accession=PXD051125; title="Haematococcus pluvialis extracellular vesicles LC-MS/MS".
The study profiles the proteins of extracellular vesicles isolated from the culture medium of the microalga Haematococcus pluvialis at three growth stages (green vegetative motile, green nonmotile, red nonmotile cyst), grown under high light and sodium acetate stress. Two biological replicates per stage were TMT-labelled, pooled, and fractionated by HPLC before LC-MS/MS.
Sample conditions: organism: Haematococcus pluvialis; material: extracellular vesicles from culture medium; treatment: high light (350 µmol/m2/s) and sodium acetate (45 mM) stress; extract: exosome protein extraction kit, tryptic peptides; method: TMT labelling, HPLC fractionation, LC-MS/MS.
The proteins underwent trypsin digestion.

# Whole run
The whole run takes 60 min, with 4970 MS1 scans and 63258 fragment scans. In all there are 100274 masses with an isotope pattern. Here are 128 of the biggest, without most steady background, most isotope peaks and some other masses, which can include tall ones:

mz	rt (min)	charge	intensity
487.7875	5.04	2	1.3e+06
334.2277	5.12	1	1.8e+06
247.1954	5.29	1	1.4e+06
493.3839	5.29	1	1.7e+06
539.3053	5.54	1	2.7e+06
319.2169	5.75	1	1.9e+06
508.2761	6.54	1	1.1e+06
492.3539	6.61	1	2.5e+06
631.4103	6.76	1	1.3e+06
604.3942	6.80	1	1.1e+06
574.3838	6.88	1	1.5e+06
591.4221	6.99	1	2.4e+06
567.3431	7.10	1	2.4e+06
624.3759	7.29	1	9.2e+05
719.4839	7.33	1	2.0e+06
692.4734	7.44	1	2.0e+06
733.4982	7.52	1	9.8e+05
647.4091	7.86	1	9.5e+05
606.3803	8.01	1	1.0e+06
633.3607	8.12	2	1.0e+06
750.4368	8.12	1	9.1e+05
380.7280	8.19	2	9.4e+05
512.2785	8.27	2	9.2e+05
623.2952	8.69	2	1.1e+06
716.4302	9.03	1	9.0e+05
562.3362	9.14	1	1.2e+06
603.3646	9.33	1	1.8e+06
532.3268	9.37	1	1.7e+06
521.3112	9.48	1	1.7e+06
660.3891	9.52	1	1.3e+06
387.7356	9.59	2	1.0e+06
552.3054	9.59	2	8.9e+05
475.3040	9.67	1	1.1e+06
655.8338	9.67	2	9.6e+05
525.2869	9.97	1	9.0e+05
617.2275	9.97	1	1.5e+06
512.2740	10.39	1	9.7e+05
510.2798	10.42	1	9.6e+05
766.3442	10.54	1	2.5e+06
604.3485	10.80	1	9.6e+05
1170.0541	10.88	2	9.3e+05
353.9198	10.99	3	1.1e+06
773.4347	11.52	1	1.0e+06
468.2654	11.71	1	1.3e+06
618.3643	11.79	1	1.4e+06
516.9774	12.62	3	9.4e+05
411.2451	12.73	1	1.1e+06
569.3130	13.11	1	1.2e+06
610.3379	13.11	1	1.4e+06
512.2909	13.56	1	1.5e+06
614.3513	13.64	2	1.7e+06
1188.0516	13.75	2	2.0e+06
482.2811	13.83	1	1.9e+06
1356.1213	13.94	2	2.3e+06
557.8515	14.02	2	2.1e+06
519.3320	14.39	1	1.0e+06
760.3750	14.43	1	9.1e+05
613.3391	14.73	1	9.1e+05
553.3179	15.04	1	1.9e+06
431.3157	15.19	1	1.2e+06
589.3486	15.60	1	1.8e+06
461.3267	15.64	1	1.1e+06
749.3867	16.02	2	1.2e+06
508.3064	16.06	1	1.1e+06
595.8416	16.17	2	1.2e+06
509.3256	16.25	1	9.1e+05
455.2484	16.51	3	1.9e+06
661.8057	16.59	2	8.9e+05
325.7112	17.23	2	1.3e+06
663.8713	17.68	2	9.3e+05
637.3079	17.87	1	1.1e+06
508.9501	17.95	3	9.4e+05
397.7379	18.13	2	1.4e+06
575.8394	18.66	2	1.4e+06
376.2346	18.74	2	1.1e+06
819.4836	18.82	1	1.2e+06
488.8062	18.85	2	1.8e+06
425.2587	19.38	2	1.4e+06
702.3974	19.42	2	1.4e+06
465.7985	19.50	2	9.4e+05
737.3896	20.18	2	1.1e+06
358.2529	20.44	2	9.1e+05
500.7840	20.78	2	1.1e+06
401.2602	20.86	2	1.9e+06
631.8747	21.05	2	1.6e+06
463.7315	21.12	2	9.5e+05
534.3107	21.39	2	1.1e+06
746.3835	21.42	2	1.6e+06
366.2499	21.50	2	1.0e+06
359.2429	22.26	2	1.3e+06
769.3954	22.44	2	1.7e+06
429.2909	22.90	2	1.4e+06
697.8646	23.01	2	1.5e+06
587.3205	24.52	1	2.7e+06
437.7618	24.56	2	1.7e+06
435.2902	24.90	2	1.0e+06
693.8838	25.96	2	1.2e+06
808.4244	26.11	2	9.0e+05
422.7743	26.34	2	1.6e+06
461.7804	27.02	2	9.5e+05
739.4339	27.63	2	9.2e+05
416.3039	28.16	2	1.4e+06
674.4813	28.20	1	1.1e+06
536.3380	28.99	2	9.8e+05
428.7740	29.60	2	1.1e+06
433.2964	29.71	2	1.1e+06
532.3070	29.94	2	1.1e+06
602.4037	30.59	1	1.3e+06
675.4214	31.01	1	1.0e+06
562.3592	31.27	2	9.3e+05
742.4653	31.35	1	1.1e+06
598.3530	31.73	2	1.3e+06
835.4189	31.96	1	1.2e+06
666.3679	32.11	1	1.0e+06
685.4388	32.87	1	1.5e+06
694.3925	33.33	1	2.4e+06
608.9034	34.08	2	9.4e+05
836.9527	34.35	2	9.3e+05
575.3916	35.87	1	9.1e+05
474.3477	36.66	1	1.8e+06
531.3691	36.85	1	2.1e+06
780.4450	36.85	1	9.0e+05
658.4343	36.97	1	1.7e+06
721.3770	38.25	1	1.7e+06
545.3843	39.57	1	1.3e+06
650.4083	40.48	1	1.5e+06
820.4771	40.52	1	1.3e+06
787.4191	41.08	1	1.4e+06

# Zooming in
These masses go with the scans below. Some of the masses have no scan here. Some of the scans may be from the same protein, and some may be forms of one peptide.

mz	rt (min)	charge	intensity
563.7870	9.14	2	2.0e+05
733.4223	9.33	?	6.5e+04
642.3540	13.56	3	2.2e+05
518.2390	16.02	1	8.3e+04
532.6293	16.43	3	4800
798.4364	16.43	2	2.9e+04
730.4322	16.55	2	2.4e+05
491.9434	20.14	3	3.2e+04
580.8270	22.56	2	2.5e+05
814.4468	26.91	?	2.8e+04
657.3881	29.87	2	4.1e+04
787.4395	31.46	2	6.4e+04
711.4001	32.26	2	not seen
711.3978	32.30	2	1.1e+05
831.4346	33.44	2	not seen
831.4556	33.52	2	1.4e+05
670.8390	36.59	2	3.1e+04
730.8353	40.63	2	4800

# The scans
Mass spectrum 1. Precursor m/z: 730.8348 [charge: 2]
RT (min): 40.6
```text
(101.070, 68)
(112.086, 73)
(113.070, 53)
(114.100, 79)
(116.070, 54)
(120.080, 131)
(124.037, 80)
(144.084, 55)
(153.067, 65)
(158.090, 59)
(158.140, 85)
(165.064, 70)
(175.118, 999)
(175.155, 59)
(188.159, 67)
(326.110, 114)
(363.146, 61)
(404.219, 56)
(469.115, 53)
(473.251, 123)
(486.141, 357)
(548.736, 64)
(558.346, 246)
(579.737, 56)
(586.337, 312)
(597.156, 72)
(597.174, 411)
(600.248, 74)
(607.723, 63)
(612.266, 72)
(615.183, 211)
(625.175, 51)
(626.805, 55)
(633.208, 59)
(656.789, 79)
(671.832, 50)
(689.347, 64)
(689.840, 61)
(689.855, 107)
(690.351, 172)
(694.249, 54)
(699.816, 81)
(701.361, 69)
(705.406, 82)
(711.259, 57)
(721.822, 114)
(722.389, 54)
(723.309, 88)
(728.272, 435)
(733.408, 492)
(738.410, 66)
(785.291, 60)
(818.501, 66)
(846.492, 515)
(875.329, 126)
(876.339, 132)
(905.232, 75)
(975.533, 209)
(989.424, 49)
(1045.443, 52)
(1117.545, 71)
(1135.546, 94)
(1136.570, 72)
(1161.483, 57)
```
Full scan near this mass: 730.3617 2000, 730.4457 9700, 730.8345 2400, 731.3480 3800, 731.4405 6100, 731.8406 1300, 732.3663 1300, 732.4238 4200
Match: (+229.16)-ADGLFLEC(+57.02)C(+47.98)R, probability 0.90
Identified fragments: 112.086 is imm R-NH3, 120.080 is imm F, 158.090 is y1-NH3, 175.118 is y1, 326.110 is y2, 469.115 is y3-NH3, 473.251 is b3, 486.141 is y3, 558.346 is a4, 586.337 is b4, 597.174 is y4-H2O, 615.183 is y4, 705.406 is a5, 721.822 is precursor-H2O^2, 728.272 is y5, 733.408 is b5, 846.492 is b6, 875.329 is y6, 876.339 is y6 13C, 975.533 is b7, 1045.443 is y8, 1117.545 is b8-H2O, 1135.546 is b8

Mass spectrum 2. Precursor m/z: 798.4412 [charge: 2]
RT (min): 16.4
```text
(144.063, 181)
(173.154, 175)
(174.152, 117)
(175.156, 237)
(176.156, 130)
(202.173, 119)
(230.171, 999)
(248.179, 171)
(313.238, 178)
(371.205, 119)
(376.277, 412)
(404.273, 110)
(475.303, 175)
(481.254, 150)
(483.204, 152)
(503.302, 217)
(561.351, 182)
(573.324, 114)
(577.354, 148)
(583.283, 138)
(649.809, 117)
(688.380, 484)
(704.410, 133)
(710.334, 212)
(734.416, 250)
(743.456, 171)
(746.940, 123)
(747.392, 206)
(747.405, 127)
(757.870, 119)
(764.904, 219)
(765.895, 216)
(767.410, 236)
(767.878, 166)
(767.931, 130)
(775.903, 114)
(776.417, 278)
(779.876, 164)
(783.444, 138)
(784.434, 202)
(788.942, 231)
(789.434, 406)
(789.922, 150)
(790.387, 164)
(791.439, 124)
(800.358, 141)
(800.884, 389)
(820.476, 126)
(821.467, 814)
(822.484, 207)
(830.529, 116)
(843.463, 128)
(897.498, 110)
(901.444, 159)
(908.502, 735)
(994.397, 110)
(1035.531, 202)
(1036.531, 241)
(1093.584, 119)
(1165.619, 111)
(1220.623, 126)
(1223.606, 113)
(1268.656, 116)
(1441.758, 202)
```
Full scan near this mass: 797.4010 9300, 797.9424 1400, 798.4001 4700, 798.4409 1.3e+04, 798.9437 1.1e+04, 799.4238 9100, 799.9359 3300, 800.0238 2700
Match: (+229.16)-TTAGQSPYGQK(+229.16), probability 0.98
Identified fragments: 230.171 is whole tag, 376.277 is y1, 404.273 is a2, 475.303 is a3, 503.302 is b3, 561.351 is y3, 688.380 is b5, 789.434 is precursor-H2O^2, 789.922 is precursor-NH3^2, 821.467 is y5, 908.502 is y6, 1035.531 is b8, 1036.531 is b8 13C, 1093.584 is y8, 1220.623 is b10

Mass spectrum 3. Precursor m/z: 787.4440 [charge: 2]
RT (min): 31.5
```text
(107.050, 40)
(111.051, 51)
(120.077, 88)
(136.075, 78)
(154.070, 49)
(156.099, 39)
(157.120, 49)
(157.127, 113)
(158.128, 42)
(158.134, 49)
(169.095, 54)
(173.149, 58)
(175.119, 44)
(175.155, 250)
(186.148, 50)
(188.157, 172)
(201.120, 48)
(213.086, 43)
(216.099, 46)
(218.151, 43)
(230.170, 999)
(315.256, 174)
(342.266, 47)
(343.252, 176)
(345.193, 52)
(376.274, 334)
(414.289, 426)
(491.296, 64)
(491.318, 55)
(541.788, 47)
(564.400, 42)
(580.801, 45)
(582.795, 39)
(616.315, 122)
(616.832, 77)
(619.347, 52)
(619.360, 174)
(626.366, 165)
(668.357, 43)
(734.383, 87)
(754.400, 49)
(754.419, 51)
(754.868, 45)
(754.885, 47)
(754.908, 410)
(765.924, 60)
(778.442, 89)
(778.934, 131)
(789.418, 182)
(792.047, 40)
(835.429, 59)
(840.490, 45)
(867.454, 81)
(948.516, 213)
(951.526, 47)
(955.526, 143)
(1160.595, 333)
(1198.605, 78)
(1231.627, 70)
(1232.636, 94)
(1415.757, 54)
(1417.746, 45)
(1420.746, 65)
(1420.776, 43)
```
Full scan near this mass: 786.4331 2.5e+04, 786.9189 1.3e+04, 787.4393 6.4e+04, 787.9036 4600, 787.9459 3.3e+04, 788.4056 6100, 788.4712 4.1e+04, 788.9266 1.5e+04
Match: (+229.16)-IAPDLTDQDK(+229.16), probability 0.99
Identified fragments: 169.095 is int AP, 213.086 is int PD, 230.170 is whole tag, 315.256 is a1, 343.252 is b1, 376.274 is y1, 414.289 is b2, 491.296 is y2, 580.801 is y8^2, 616.315 is y9^2, 619.360 is y3, 626.366 is b4, 734.383 is y4, 778.442 is precursor-H2O^2, 778.934 is precursor-NH3^2, 835.429 is y5, 840.490 is b6, 948.516 is y6, 955.526 is b7, 1160.595 is y8, 1198.605 is b9, 1231.627 is y9, 1232.636 is y9 13C

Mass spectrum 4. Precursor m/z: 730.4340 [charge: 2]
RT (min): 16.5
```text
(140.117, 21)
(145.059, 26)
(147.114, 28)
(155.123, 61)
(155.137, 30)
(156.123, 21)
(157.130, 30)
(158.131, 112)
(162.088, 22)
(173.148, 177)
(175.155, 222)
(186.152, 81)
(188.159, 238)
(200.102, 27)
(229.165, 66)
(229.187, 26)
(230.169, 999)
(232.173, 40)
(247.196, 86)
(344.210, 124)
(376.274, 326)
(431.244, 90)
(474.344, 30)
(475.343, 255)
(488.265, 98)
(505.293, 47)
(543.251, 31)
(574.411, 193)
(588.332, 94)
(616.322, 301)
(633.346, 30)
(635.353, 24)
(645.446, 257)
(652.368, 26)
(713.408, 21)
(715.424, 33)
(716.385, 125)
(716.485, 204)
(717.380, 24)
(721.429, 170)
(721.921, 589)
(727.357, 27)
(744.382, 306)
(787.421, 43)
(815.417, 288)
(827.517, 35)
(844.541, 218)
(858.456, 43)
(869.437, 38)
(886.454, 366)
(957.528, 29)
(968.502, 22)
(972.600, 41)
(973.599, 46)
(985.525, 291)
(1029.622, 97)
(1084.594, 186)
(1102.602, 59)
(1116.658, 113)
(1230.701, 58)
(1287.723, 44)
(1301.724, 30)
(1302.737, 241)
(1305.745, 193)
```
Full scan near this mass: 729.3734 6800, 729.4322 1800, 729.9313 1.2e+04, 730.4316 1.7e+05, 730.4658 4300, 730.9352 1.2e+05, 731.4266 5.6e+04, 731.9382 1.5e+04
Match: (+229.16)-NSGQQAAVVK(+229.16), probability 0.99
Identified fragments: 145.059 is int SG, 200.102 is int QA, 230.169 is whole tag, 344.210 is b1, 376.274 is y1, 431.244 is b2, 475.343 is y2, 488.265 is b3, 574.411 is y3, 588.332 is a4, 616.322 is b4, 645.446 is y4, 716.385 is a5, 716.485 is y5, 721.429 is precursor-H2O^2, 721.921 is precursor-NH3^2, 727.357 is b5-NH3, 744.382 is b5, 787.421 is a6, 815.417 is b6, 827.517 is y6-NH3, 844.541 is y6, 858.456 is a7, 869.437 is b7-NH3, 886.454 is b7, 957.528 is a8, 968.502 is b8-NH3, 972.600 is y7, 973.599 is y7 13C, 985.525 is b8, 1029.622 is y8, 1084.594 is b9, 1116.658 is y9

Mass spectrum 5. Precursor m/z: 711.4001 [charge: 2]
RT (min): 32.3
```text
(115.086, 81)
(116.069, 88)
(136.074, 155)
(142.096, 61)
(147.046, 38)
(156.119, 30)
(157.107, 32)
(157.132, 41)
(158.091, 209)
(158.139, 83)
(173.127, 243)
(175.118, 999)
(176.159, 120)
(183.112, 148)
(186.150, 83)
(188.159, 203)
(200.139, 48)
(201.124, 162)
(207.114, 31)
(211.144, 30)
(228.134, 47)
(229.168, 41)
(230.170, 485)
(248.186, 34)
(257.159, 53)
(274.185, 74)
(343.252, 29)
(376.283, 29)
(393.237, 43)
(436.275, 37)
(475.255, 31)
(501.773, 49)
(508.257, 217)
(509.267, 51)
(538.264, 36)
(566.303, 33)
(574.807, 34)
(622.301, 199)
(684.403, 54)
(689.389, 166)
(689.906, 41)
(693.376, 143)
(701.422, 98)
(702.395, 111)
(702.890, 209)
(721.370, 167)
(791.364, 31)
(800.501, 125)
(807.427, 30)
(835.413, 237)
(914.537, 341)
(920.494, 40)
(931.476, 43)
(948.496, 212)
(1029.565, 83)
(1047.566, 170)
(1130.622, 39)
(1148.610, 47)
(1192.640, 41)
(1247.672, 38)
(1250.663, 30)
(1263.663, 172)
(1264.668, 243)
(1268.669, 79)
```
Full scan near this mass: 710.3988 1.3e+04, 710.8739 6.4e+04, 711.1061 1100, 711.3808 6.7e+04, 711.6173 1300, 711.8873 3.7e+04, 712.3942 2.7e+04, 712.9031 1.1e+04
Match: (+229.16)-YDNVNLVTVR, probability 0.99
Identified fragments: 136.074 is imm Y, 157.107 is y1-H2O, 158.091 is y1-NH3, 173.127 is int VT-CO, 175.118 is y1, 183.112 is int VT-H2O, 200.139 is int NL-CO, 201.124 is int VT, 228.134 is int NL, 230.170 is whole tag, 257.159 is y2-NH3, 274.185 is y2, 393.237 is b1, 508.257 is b2, 622.301 is b3, 684.403 is y6-NH3, 693.376 is a4, 701.422 is y6, 702.395 is precursor-H2O^2, 702.890 is precursor-NH3^2, 721.370 is b4, 800.501 is y7, 835.413 is b5, 914.537 is y8, 920.494 is a6, 931.476 is b6-NH3, 948.496 is b6, 1029.565 is y9, 1047.566 is b7, 1148.610 is b8, 1247.672 is b9

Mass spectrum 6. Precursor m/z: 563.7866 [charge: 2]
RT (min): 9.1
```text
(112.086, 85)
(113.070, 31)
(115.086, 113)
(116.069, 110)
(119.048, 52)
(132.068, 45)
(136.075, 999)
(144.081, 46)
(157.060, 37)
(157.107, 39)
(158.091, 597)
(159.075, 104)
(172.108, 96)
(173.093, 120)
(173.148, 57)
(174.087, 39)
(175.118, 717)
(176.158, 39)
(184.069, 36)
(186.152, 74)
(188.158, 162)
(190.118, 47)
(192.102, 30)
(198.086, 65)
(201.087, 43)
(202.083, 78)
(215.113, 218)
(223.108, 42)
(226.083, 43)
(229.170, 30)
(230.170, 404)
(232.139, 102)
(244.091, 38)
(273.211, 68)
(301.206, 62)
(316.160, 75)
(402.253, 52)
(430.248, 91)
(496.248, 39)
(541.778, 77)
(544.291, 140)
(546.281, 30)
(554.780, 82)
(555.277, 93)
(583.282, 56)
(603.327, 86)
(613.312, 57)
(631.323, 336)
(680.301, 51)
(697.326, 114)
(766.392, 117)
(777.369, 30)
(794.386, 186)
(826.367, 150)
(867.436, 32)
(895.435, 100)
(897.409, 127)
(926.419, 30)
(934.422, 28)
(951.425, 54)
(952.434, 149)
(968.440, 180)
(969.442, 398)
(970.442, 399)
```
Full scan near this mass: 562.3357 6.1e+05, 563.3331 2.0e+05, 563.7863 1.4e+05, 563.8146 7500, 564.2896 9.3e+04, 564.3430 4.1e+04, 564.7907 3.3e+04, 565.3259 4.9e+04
Match: (+229.16)-AENSYTGR, probability 0.99
Identified fragments: 112.086 is imm R-NH3, 136.075 is imm Y, 157.107 is y1-H2O, 158.091 is y1-NH3, 159.075 is int TG, 174.087 is int NS-CO, 175.118 is y1, 184.069 is int NS-H2O, 202.083 is int NS, 215.113 is y2-NH3, 226.083 is int EN-H2O, 230.170 is whole tag, 232.139 is y2, 244.091 is int EN, 273.211 is a1, 301.206 is b1, 316.160 is y3-NH3, 402.253 is a2, 430.248 is b2, 496.248 is y4, 544.291 is b3, 554.780 is precursor-H2O^2, 555.277 is precursor-NH3^2, 583.282 is y5, 603.327 is a4, 613.312 is b4-H2O, 631.323 is b4, 680.301 is y6-NH3, 697.326 is y6, 766.392 is a5, 794.386 is b5, 826.367 is y7, 867.436 is a6, 895.435 is b6

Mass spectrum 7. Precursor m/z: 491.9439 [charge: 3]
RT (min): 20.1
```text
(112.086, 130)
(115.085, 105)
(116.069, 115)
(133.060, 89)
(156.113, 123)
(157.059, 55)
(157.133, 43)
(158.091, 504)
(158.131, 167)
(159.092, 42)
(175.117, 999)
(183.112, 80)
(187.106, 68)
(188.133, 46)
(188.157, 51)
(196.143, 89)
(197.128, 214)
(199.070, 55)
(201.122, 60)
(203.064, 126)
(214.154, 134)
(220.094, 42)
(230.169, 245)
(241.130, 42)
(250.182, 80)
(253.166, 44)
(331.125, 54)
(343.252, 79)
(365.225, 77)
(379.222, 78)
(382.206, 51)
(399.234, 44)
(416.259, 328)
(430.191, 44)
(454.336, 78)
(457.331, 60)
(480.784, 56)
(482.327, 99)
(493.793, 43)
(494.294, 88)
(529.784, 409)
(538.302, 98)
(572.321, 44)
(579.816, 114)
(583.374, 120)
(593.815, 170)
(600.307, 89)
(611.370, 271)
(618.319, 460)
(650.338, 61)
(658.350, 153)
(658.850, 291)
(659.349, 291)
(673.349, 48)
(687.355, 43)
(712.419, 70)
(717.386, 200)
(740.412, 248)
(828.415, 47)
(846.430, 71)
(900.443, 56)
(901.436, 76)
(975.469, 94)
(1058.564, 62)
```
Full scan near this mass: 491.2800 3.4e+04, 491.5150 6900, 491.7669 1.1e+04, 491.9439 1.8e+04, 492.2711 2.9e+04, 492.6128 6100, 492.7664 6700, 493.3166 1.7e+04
Match: (+229.16)-LREEVSDQIR, probability 0.99
Identified fragments: 112.086 is imm R-NH3, 158.091 is y1-NH3, 175.117 is y1, 187.106 is int VS, 203.064 is int SD, 230.169 is whole tag, 250.182 is b2^2, 331.125 is int SDQ, 343.252 is b1, 379.222 is b4^2, 399.234 is y3-NH3, 416.259 is y3, 430.191 is int VSDQ, 482.327 is b2-NH3, 529.784 is b7^2, 593.815 is b8^2, 600.307 is y5-H2O, 611.370 is b3-NH3, 618.319 is y5, 717.386 is y6, 740.412 is b4-NH3, 828.415 is y7-H2O, 846.430 is y7, 975.469 is y8, 1058.564 is b7

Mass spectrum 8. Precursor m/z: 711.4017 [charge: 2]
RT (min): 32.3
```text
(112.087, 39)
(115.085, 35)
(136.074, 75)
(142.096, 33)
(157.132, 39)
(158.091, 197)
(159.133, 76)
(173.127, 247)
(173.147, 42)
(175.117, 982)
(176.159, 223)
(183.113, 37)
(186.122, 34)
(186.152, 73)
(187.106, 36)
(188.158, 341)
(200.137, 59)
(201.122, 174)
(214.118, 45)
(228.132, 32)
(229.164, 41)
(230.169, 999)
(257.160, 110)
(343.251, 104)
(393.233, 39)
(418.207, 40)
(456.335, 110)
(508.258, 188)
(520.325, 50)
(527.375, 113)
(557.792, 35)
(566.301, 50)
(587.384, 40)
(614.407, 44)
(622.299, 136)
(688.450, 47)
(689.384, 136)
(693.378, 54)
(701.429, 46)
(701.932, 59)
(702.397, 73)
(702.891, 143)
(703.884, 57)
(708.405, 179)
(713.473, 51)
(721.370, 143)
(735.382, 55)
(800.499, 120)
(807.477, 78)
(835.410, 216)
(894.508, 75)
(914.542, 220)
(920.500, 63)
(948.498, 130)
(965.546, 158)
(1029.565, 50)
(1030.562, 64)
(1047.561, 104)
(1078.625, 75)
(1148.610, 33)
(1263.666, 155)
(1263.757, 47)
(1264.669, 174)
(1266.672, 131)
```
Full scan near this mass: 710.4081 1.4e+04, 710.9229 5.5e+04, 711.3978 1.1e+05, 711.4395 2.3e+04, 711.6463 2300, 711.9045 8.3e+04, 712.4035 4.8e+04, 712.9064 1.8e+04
Same precursor as scan 5 and at about the same time. The peaks in common include that scan's b6, b7, b8, y1, y6, y7, y8 and y9.
Match: (+229.16)-YDNVNLVTVR, probability 0.99
Identified fragments: 112.087 is imm R-NH3, 136.074 is imm Y, 158.091 is y1-NH3, 175.117 is y1, 230.169 is whole tag, 257.160 is y2-NH3, 393.233 is b1, 508.258 is b2, 587.384 is y5, 622.299 is b3, 693.378 is a4, 701.429 is y6, 702.397 is precursor-H2O^2, 702.891 is precursor-NH3^2, 721.370 is b4, 800.499 is y7, 835.410 is b5, 914.542 is y8, 920.500 is a6, 948.498 is b6, 1029.565 is y9, 1030.562 is y9 13C, 1047.561 is b7, 1148.610 is b8
Likely interfering peptide: (+229.16)-LIASVSTGSK(+229.16) (2+), giving 456.335 is b2, 520.325 is y3, 527.375 is b3, 614.407 is b4, 708.405 is y5, 713.473 is b5, 807.477 is y6, 894.508 is y7, 965.546 is y8, 1078.625 is y9

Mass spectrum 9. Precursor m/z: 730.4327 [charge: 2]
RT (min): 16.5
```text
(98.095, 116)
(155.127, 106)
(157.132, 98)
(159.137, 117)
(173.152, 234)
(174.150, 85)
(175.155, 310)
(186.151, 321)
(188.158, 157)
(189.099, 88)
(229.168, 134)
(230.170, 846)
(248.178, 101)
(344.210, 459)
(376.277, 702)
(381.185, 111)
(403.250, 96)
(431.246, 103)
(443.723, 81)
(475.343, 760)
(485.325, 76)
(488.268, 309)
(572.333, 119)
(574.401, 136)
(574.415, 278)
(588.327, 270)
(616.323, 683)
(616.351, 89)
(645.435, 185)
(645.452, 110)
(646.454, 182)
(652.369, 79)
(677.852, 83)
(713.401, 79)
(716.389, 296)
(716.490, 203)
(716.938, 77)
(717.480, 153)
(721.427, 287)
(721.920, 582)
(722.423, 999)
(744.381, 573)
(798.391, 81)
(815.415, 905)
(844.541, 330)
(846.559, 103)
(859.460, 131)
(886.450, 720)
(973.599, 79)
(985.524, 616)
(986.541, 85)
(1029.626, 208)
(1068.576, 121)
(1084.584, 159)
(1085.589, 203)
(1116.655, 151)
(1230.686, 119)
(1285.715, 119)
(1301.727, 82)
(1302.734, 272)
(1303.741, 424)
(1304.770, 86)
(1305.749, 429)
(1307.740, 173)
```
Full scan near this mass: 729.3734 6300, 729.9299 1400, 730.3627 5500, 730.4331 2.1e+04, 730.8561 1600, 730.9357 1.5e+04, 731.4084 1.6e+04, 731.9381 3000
The same precursor as scan 4 and at about the same time. Recurring here: scan 4's y1, y2, y3, y4, y5, y6, y8 and y9.
Match: (+229.16)-NSGQQAAVVK(+229.16), probability 0.99
Identified fragments: 230.170 is whole tag, 344.210 is b1, 376.277 is y1, 403.250 is a2, 431.246 is b2, 475.343 is y2, 488.268 is b3, 574.415 is y3, 588.327 is a4, 616.323 is b4, 645.452 is y4, 716.389 is a5, 716.490 is y5, 721.427 is precursor-H2O^2, 721.920 is precursor-NH3^2, 722.423 is precursor-NH3^2 13C, 744.381 is b5, 798.391 is b6-NH3, 815.415 is b6, 844.541 is y6, 886.450 is b7, 985.524 is b8, 1029.626 is y8, 1084.584 is b9, 1085.589 is b9 13C, 1116.655 is y9

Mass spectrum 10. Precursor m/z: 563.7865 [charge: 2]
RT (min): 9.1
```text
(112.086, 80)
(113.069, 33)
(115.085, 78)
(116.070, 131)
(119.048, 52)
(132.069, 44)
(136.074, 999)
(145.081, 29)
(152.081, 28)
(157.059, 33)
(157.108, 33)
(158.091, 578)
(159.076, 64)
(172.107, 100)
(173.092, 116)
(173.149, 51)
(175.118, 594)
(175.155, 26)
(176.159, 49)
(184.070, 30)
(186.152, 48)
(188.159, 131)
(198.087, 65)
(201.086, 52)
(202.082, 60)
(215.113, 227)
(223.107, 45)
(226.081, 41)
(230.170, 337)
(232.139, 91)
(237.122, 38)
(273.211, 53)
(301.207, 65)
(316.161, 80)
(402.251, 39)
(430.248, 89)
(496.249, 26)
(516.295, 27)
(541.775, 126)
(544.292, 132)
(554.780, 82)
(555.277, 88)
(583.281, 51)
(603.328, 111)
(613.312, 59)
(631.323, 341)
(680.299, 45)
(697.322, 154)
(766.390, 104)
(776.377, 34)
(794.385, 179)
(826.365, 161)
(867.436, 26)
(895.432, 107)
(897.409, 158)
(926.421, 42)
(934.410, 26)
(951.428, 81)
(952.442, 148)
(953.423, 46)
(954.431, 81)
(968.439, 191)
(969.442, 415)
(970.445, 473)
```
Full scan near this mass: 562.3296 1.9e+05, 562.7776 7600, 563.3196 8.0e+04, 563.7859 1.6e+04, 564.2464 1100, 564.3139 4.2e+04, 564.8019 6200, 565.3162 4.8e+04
Same precursor as scan 6 and at about the same time. The peaks in common include scan 6's b5, b6, y1, y2, y4, y5, y6 and y7.
Match: (+229.16)-AENSYTGR, probability 0.99
Identified fragments: 112.086 is imm R-NH3, 136.074 is imm Y, 157.108 is y1-H2O, 158.091 is y1-NH3, 159.076 is int TG, 175.118 is y1, 184.070 is int NS-H2O, 202.082 is int NS, 215.113 is y2-NH3, 230.170 is whole tag, 232.139 is y2, 273.211 is a1, 301.207 is b1, 316.161 is y3-NH3, 402.251 is a2, 430.248 is b2, 496.249 is y4, 516.295 is a3, 544.292 is b3, 554.780 is precursor-H2O^2, 555.277 is precursor-NH3^2, 583.281 is y5, 603.328 is a4, 613.312 is b4-H2O, 631.323 is b4, 680.299 is y6-NH3, 697.322 is y6, 766.390 is a5, 776.377 is b5-H2O, 794.385 is b5, 826.365 is y7, 867.436 is a6, 895.432 is b6

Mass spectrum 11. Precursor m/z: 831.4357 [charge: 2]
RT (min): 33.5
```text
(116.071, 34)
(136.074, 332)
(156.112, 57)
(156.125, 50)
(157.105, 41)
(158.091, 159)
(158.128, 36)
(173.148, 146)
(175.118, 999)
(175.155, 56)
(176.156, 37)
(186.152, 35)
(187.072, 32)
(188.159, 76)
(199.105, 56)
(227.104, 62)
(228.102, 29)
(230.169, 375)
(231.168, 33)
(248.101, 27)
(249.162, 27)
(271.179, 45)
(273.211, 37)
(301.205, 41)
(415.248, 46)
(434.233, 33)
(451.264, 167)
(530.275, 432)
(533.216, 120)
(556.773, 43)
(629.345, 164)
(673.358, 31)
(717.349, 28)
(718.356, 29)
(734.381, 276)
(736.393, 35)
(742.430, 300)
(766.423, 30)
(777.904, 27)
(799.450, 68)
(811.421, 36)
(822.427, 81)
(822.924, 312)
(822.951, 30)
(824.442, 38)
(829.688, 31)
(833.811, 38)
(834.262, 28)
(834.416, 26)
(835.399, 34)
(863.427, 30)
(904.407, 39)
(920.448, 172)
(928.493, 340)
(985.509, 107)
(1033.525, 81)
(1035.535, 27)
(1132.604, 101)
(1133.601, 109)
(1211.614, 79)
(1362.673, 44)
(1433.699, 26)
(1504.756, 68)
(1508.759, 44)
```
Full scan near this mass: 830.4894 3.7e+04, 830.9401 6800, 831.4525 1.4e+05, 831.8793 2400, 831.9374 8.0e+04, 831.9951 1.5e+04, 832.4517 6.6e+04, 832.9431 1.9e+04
Match: (+229.16)-ANDVIGEGPEYLR, probability 0.99
Identified fragments: 136.074 is imm Y, 158.091 is y1-NH3, 175.118 is y1, 187.072 is int GE, 199.105 is int PE-CO, 227.104 is int PE, 230.169 is whole tag, 271.179 is y2-NH3, 273.211 is a1, 301.205 is b1, 415.248 is b2, 434.233 is y3-NH3, 451.264 is y3, 530.275 is b3, 629.345 is b4, 717.349 is y6-NH3, 734.381 is y6, 742.430 is b5, 799.450 is b6, 822.427 is precursor-H2O^2, 822.924 is precursor-NH3^2, 863.427 is y7, 920.448 is y8, 928.493 is b7, 985.509 is b8, 1033.525 is y9, 1132.604 is y10, 1133.601 is y10 13C, 1211.614 is b10

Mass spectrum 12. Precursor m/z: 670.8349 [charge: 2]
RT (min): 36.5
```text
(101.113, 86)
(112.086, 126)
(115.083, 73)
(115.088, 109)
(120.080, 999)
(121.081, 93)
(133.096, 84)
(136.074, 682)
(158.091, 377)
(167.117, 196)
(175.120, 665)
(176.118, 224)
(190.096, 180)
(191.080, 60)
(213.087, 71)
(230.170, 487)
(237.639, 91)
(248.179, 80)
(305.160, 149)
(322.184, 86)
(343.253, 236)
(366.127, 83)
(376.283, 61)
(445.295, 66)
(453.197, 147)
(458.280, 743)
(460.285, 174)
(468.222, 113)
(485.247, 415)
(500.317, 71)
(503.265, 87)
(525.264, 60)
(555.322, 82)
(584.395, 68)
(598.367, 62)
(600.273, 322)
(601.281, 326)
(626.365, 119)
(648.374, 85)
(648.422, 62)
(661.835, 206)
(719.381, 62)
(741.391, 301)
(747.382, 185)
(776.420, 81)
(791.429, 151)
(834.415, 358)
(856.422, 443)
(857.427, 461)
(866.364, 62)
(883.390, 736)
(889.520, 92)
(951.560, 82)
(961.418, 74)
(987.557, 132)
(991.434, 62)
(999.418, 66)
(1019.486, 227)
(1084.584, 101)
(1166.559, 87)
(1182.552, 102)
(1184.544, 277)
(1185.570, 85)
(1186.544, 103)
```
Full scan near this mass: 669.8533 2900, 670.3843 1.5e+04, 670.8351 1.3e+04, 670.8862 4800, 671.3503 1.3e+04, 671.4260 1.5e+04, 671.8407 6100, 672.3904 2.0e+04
Match: (+229.16)-LDPADDYFR, probability 0.99
Identified fragments: 112.086 is imm R-NH3, 120.080 is imm F, 136.074 is imm Y, 158.091 is y1-NH3, 175.120 is y1, 213.087 is int DP, 230.170 is whole tag, 305.160 is y2-NH3, 322.184 is y2, 343.253 is b1, 458.280 is b2, 468.222 is y3-NH3, 485.247 is y3, 600.273 is y4, 626.365 is b4, 661.835 is precursor-H2O^2, 741.391 is b5, 856.422 is b6, 857.427 is b6 13C, 866.364 is y7-NH3, 883.390 is y7, 1019.486 is b7, 1166.559 is b8

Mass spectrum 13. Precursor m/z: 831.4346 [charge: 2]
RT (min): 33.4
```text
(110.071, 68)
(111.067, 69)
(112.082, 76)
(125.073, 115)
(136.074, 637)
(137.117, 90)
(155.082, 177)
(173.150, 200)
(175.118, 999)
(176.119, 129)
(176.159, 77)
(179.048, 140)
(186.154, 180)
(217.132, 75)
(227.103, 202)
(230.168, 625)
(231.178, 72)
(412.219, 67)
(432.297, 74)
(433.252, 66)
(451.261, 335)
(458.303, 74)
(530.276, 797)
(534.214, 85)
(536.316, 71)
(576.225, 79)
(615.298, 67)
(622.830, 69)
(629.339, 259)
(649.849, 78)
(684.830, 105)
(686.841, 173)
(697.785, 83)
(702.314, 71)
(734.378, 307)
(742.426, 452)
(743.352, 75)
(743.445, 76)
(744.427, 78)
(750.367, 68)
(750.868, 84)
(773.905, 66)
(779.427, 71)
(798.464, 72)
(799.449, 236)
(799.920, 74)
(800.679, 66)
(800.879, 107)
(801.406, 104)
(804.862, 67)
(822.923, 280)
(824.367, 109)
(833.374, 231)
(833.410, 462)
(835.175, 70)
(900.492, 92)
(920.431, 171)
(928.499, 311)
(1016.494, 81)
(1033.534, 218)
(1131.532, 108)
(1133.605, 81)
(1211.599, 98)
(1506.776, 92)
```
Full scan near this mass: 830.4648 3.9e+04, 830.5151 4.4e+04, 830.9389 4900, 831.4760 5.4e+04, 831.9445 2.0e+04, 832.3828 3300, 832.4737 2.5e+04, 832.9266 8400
The same precursor as scan 11 and at about the same time. The peaks in common include scan 11's b6, b7, b10, y1, y3, y6, y8 and y9.
Match: (+229.16)-ANDVIGEGPEYLR, probability 0.99
Identified fragments: 136.074 is imm Y, 155.082 is int GP, 175.118 is y1, 176.119 is y1 13C, 227.103 is int PE, 230.168 is whole tag, 433.252 is y3-H2O, 451.261 is y3, 530.276 is b3, 629.339 is b4, 734.378 is y6, 742.426 is b5, 799.449 is b6, 822.923 is precursor-NH3^2, 900.492 is a7, 920.431 is y8, 928.499 is b7, 1016.494 is y9-NH3, 1033.534 is y9, 1211.599 is b10

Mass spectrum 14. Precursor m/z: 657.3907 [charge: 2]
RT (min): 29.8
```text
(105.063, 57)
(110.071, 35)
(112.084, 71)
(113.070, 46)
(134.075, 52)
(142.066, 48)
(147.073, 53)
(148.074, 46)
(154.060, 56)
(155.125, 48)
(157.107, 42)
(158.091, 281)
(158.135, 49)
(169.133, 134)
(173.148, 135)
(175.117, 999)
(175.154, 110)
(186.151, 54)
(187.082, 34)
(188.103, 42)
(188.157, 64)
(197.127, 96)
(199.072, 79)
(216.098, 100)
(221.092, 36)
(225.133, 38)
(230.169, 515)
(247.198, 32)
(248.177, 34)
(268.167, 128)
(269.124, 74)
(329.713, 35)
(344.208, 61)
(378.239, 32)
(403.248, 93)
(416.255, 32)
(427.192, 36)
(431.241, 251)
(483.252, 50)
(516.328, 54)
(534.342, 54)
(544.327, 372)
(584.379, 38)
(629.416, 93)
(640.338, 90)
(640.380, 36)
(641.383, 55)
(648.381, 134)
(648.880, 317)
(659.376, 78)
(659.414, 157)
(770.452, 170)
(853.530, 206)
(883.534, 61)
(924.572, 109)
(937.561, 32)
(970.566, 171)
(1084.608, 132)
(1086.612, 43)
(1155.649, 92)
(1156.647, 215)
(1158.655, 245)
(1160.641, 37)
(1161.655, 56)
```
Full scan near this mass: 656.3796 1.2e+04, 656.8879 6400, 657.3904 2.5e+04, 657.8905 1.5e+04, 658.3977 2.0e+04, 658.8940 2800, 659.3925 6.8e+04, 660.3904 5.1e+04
Match: (+229.16)-NSLLPVASQR, probability 0.99
Identified fragments: 157.107 is y1-H2O, 158.091 is y1-NH3, 169.133 is int PV-CO, 175.117 is y1, 188.103 is int SQ-CO, 197.127 is int PV, 216.098 is int SQ, 230.169 is whole tag, 344.208 is b1, 403.248 is a2, 431.241 is b2, 483.252 is int PVASQ, 516.328 is a3, 544.327 is b3, 640.338 is y6-NH3, 640.380 is b4-NH3, 648.381 is precursor-H2O^2, 648.880 is precursor-NH3^2, 770.452 is y7, 853.530 is b6, 883.534 is y8, 924.572 is b7, 970.566 is y9

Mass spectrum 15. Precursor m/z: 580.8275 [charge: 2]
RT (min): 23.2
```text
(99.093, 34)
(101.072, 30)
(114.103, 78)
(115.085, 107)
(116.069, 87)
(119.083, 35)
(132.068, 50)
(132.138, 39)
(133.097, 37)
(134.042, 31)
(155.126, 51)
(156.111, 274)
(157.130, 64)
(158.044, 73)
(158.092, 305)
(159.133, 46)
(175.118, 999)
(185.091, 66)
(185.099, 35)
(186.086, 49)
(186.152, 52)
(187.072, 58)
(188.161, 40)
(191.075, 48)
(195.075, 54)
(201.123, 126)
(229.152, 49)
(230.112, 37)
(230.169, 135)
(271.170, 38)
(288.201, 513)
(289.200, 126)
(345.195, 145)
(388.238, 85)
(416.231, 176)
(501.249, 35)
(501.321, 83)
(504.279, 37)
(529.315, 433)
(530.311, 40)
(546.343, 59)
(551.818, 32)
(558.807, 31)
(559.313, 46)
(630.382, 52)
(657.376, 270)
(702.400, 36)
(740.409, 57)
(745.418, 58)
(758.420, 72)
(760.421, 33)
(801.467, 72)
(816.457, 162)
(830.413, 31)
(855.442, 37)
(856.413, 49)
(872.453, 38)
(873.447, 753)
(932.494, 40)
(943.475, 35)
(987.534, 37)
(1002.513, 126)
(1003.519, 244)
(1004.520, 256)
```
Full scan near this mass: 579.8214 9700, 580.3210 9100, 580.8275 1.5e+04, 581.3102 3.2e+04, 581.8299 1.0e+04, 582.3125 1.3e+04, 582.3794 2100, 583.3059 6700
Match: (+229.16)-DALQTDLR, probability 0.90
Identified fragments: 158.092 is y1-NH3, 175.118 is y1, 230.112 is int QT, 230.169 is whole tag, 288.201 is y2, 345.195 is b1, 388.238 is a2, 416.231 is b2, 501.321 is a3, 504.279 is y4, 529.315 is b3, 657.376 is b4, 740.409 is b5-H2O, 745.418 is y6, 758.420 is b5, 816.457 is y7, 855.442 is b6-H2O, 856.413 is b6-NH3, 873.447 is b6

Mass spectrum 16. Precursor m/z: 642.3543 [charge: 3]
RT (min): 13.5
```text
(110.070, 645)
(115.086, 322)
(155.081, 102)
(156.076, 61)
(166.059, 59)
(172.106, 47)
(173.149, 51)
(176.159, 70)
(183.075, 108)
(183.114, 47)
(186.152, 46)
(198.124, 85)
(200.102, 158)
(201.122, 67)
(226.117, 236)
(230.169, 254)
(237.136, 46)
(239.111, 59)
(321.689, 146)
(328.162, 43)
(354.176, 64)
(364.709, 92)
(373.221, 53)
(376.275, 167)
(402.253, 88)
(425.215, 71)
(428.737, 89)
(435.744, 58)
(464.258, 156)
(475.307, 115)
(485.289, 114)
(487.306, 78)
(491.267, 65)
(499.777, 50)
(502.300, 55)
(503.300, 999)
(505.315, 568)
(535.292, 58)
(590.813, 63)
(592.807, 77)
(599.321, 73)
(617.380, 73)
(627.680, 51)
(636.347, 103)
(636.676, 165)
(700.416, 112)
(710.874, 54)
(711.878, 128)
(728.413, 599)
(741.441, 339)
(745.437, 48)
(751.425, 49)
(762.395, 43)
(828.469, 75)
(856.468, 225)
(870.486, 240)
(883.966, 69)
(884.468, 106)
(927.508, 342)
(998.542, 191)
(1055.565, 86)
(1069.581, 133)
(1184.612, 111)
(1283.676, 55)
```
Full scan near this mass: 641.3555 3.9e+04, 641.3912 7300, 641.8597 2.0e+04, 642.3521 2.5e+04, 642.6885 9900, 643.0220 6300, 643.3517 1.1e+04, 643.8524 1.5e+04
Match: unassigned

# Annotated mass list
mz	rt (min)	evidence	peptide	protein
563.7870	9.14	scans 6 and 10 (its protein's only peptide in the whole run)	(+229.16)-AENSYTGR	WHEP-TRS domain-containing protein (A0A699ZV93) (rests on one peptide)
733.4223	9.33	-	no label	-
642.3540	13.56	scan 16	no label	-
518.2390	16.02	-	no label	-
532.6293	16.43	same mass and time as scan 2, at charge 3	(+229.16)-TTAGQSPYGQK(+229.16)	Expressed protein (A0A6A0A7Z1)
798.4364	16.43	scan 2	(+229.16)-TTAGQSPYGQK(+229.16)	Expressed protein (A0A6A0A7Z1)
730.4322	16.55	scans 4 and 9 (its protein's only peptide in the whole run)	(+229.16)-NSGQQAAVVK(+229.16)	ARID domain-containing protein (A0A699ZER4) (rests on one peptide)
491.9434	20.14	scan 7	(+229.16)-LREEVSDQIR	PFL domain-containing protein (A0A699YJP7)
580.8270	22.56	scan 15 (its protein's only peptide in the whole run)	(+229.16)-DALQTDLR	Thioesterase domain (A0A699Z2V7) (rests on one peptide)
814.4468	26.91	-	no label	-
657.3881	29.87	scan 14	(+229.16)-NSLLPVASQR	Expressed protein (A0A6A0A7Z1)
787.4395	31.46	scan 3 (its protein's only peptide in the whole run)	(+229.16)-IAPDLTDQDK(+229.16)	DHO_dh domain-containing protein (A0A699YJC1) (rests on one peptide)
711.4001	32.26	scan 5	(+229.16)-YDNVNLVTVR	Isocitrate dehydrogenase [NAD] subunit, mitochondrial (A0A699YEN3)
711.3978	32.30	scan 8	(+229.16)-YDNVNLVTVR	Isocitrate dehydrogenase [NAD] subunit, mitochondrial (A0A699YEN3)
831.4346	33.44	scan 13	(+229.16)-ANDVIGEGPEYLR	Expressed protein (A0A6A0A7Z1)
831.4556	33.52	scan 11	(+229.16)-ANDVIGEGPEYLR	Expressed protein (A0A6A0A7Z1)
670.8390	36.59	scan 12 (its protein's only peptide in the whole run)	(+229.16)-LDPADDYFR	MIF4G domain-containing protein (A0A699Z3E2) (rests on one peptide)
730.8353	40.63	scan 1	(+229.16)-ADGLFLEC(+57.02)C(+47.98)R	Isocitrate dehydrogenase [NAD] subunit, mitochondrial (A0A699YEN3)

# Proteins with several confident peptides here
- Scans 1, 5 and 8: 2 peptides of Isocitrate dehydrogenase [NAD] subunit, mitochondrial (HaLaN_02763, A0A699YEN3, Haematococcus lacustris). These scans cover residues 141-150 and 201-210 of its 357 residues.
- Scans 2, 11, 13 and 14: 3 peptides of Expressed protein (HaLaN_27084, A0A6A0A7Z1, Haematococcus lacustris). These scans cover residues 59-69, 491-503 and 794-803 of its 1027 residues.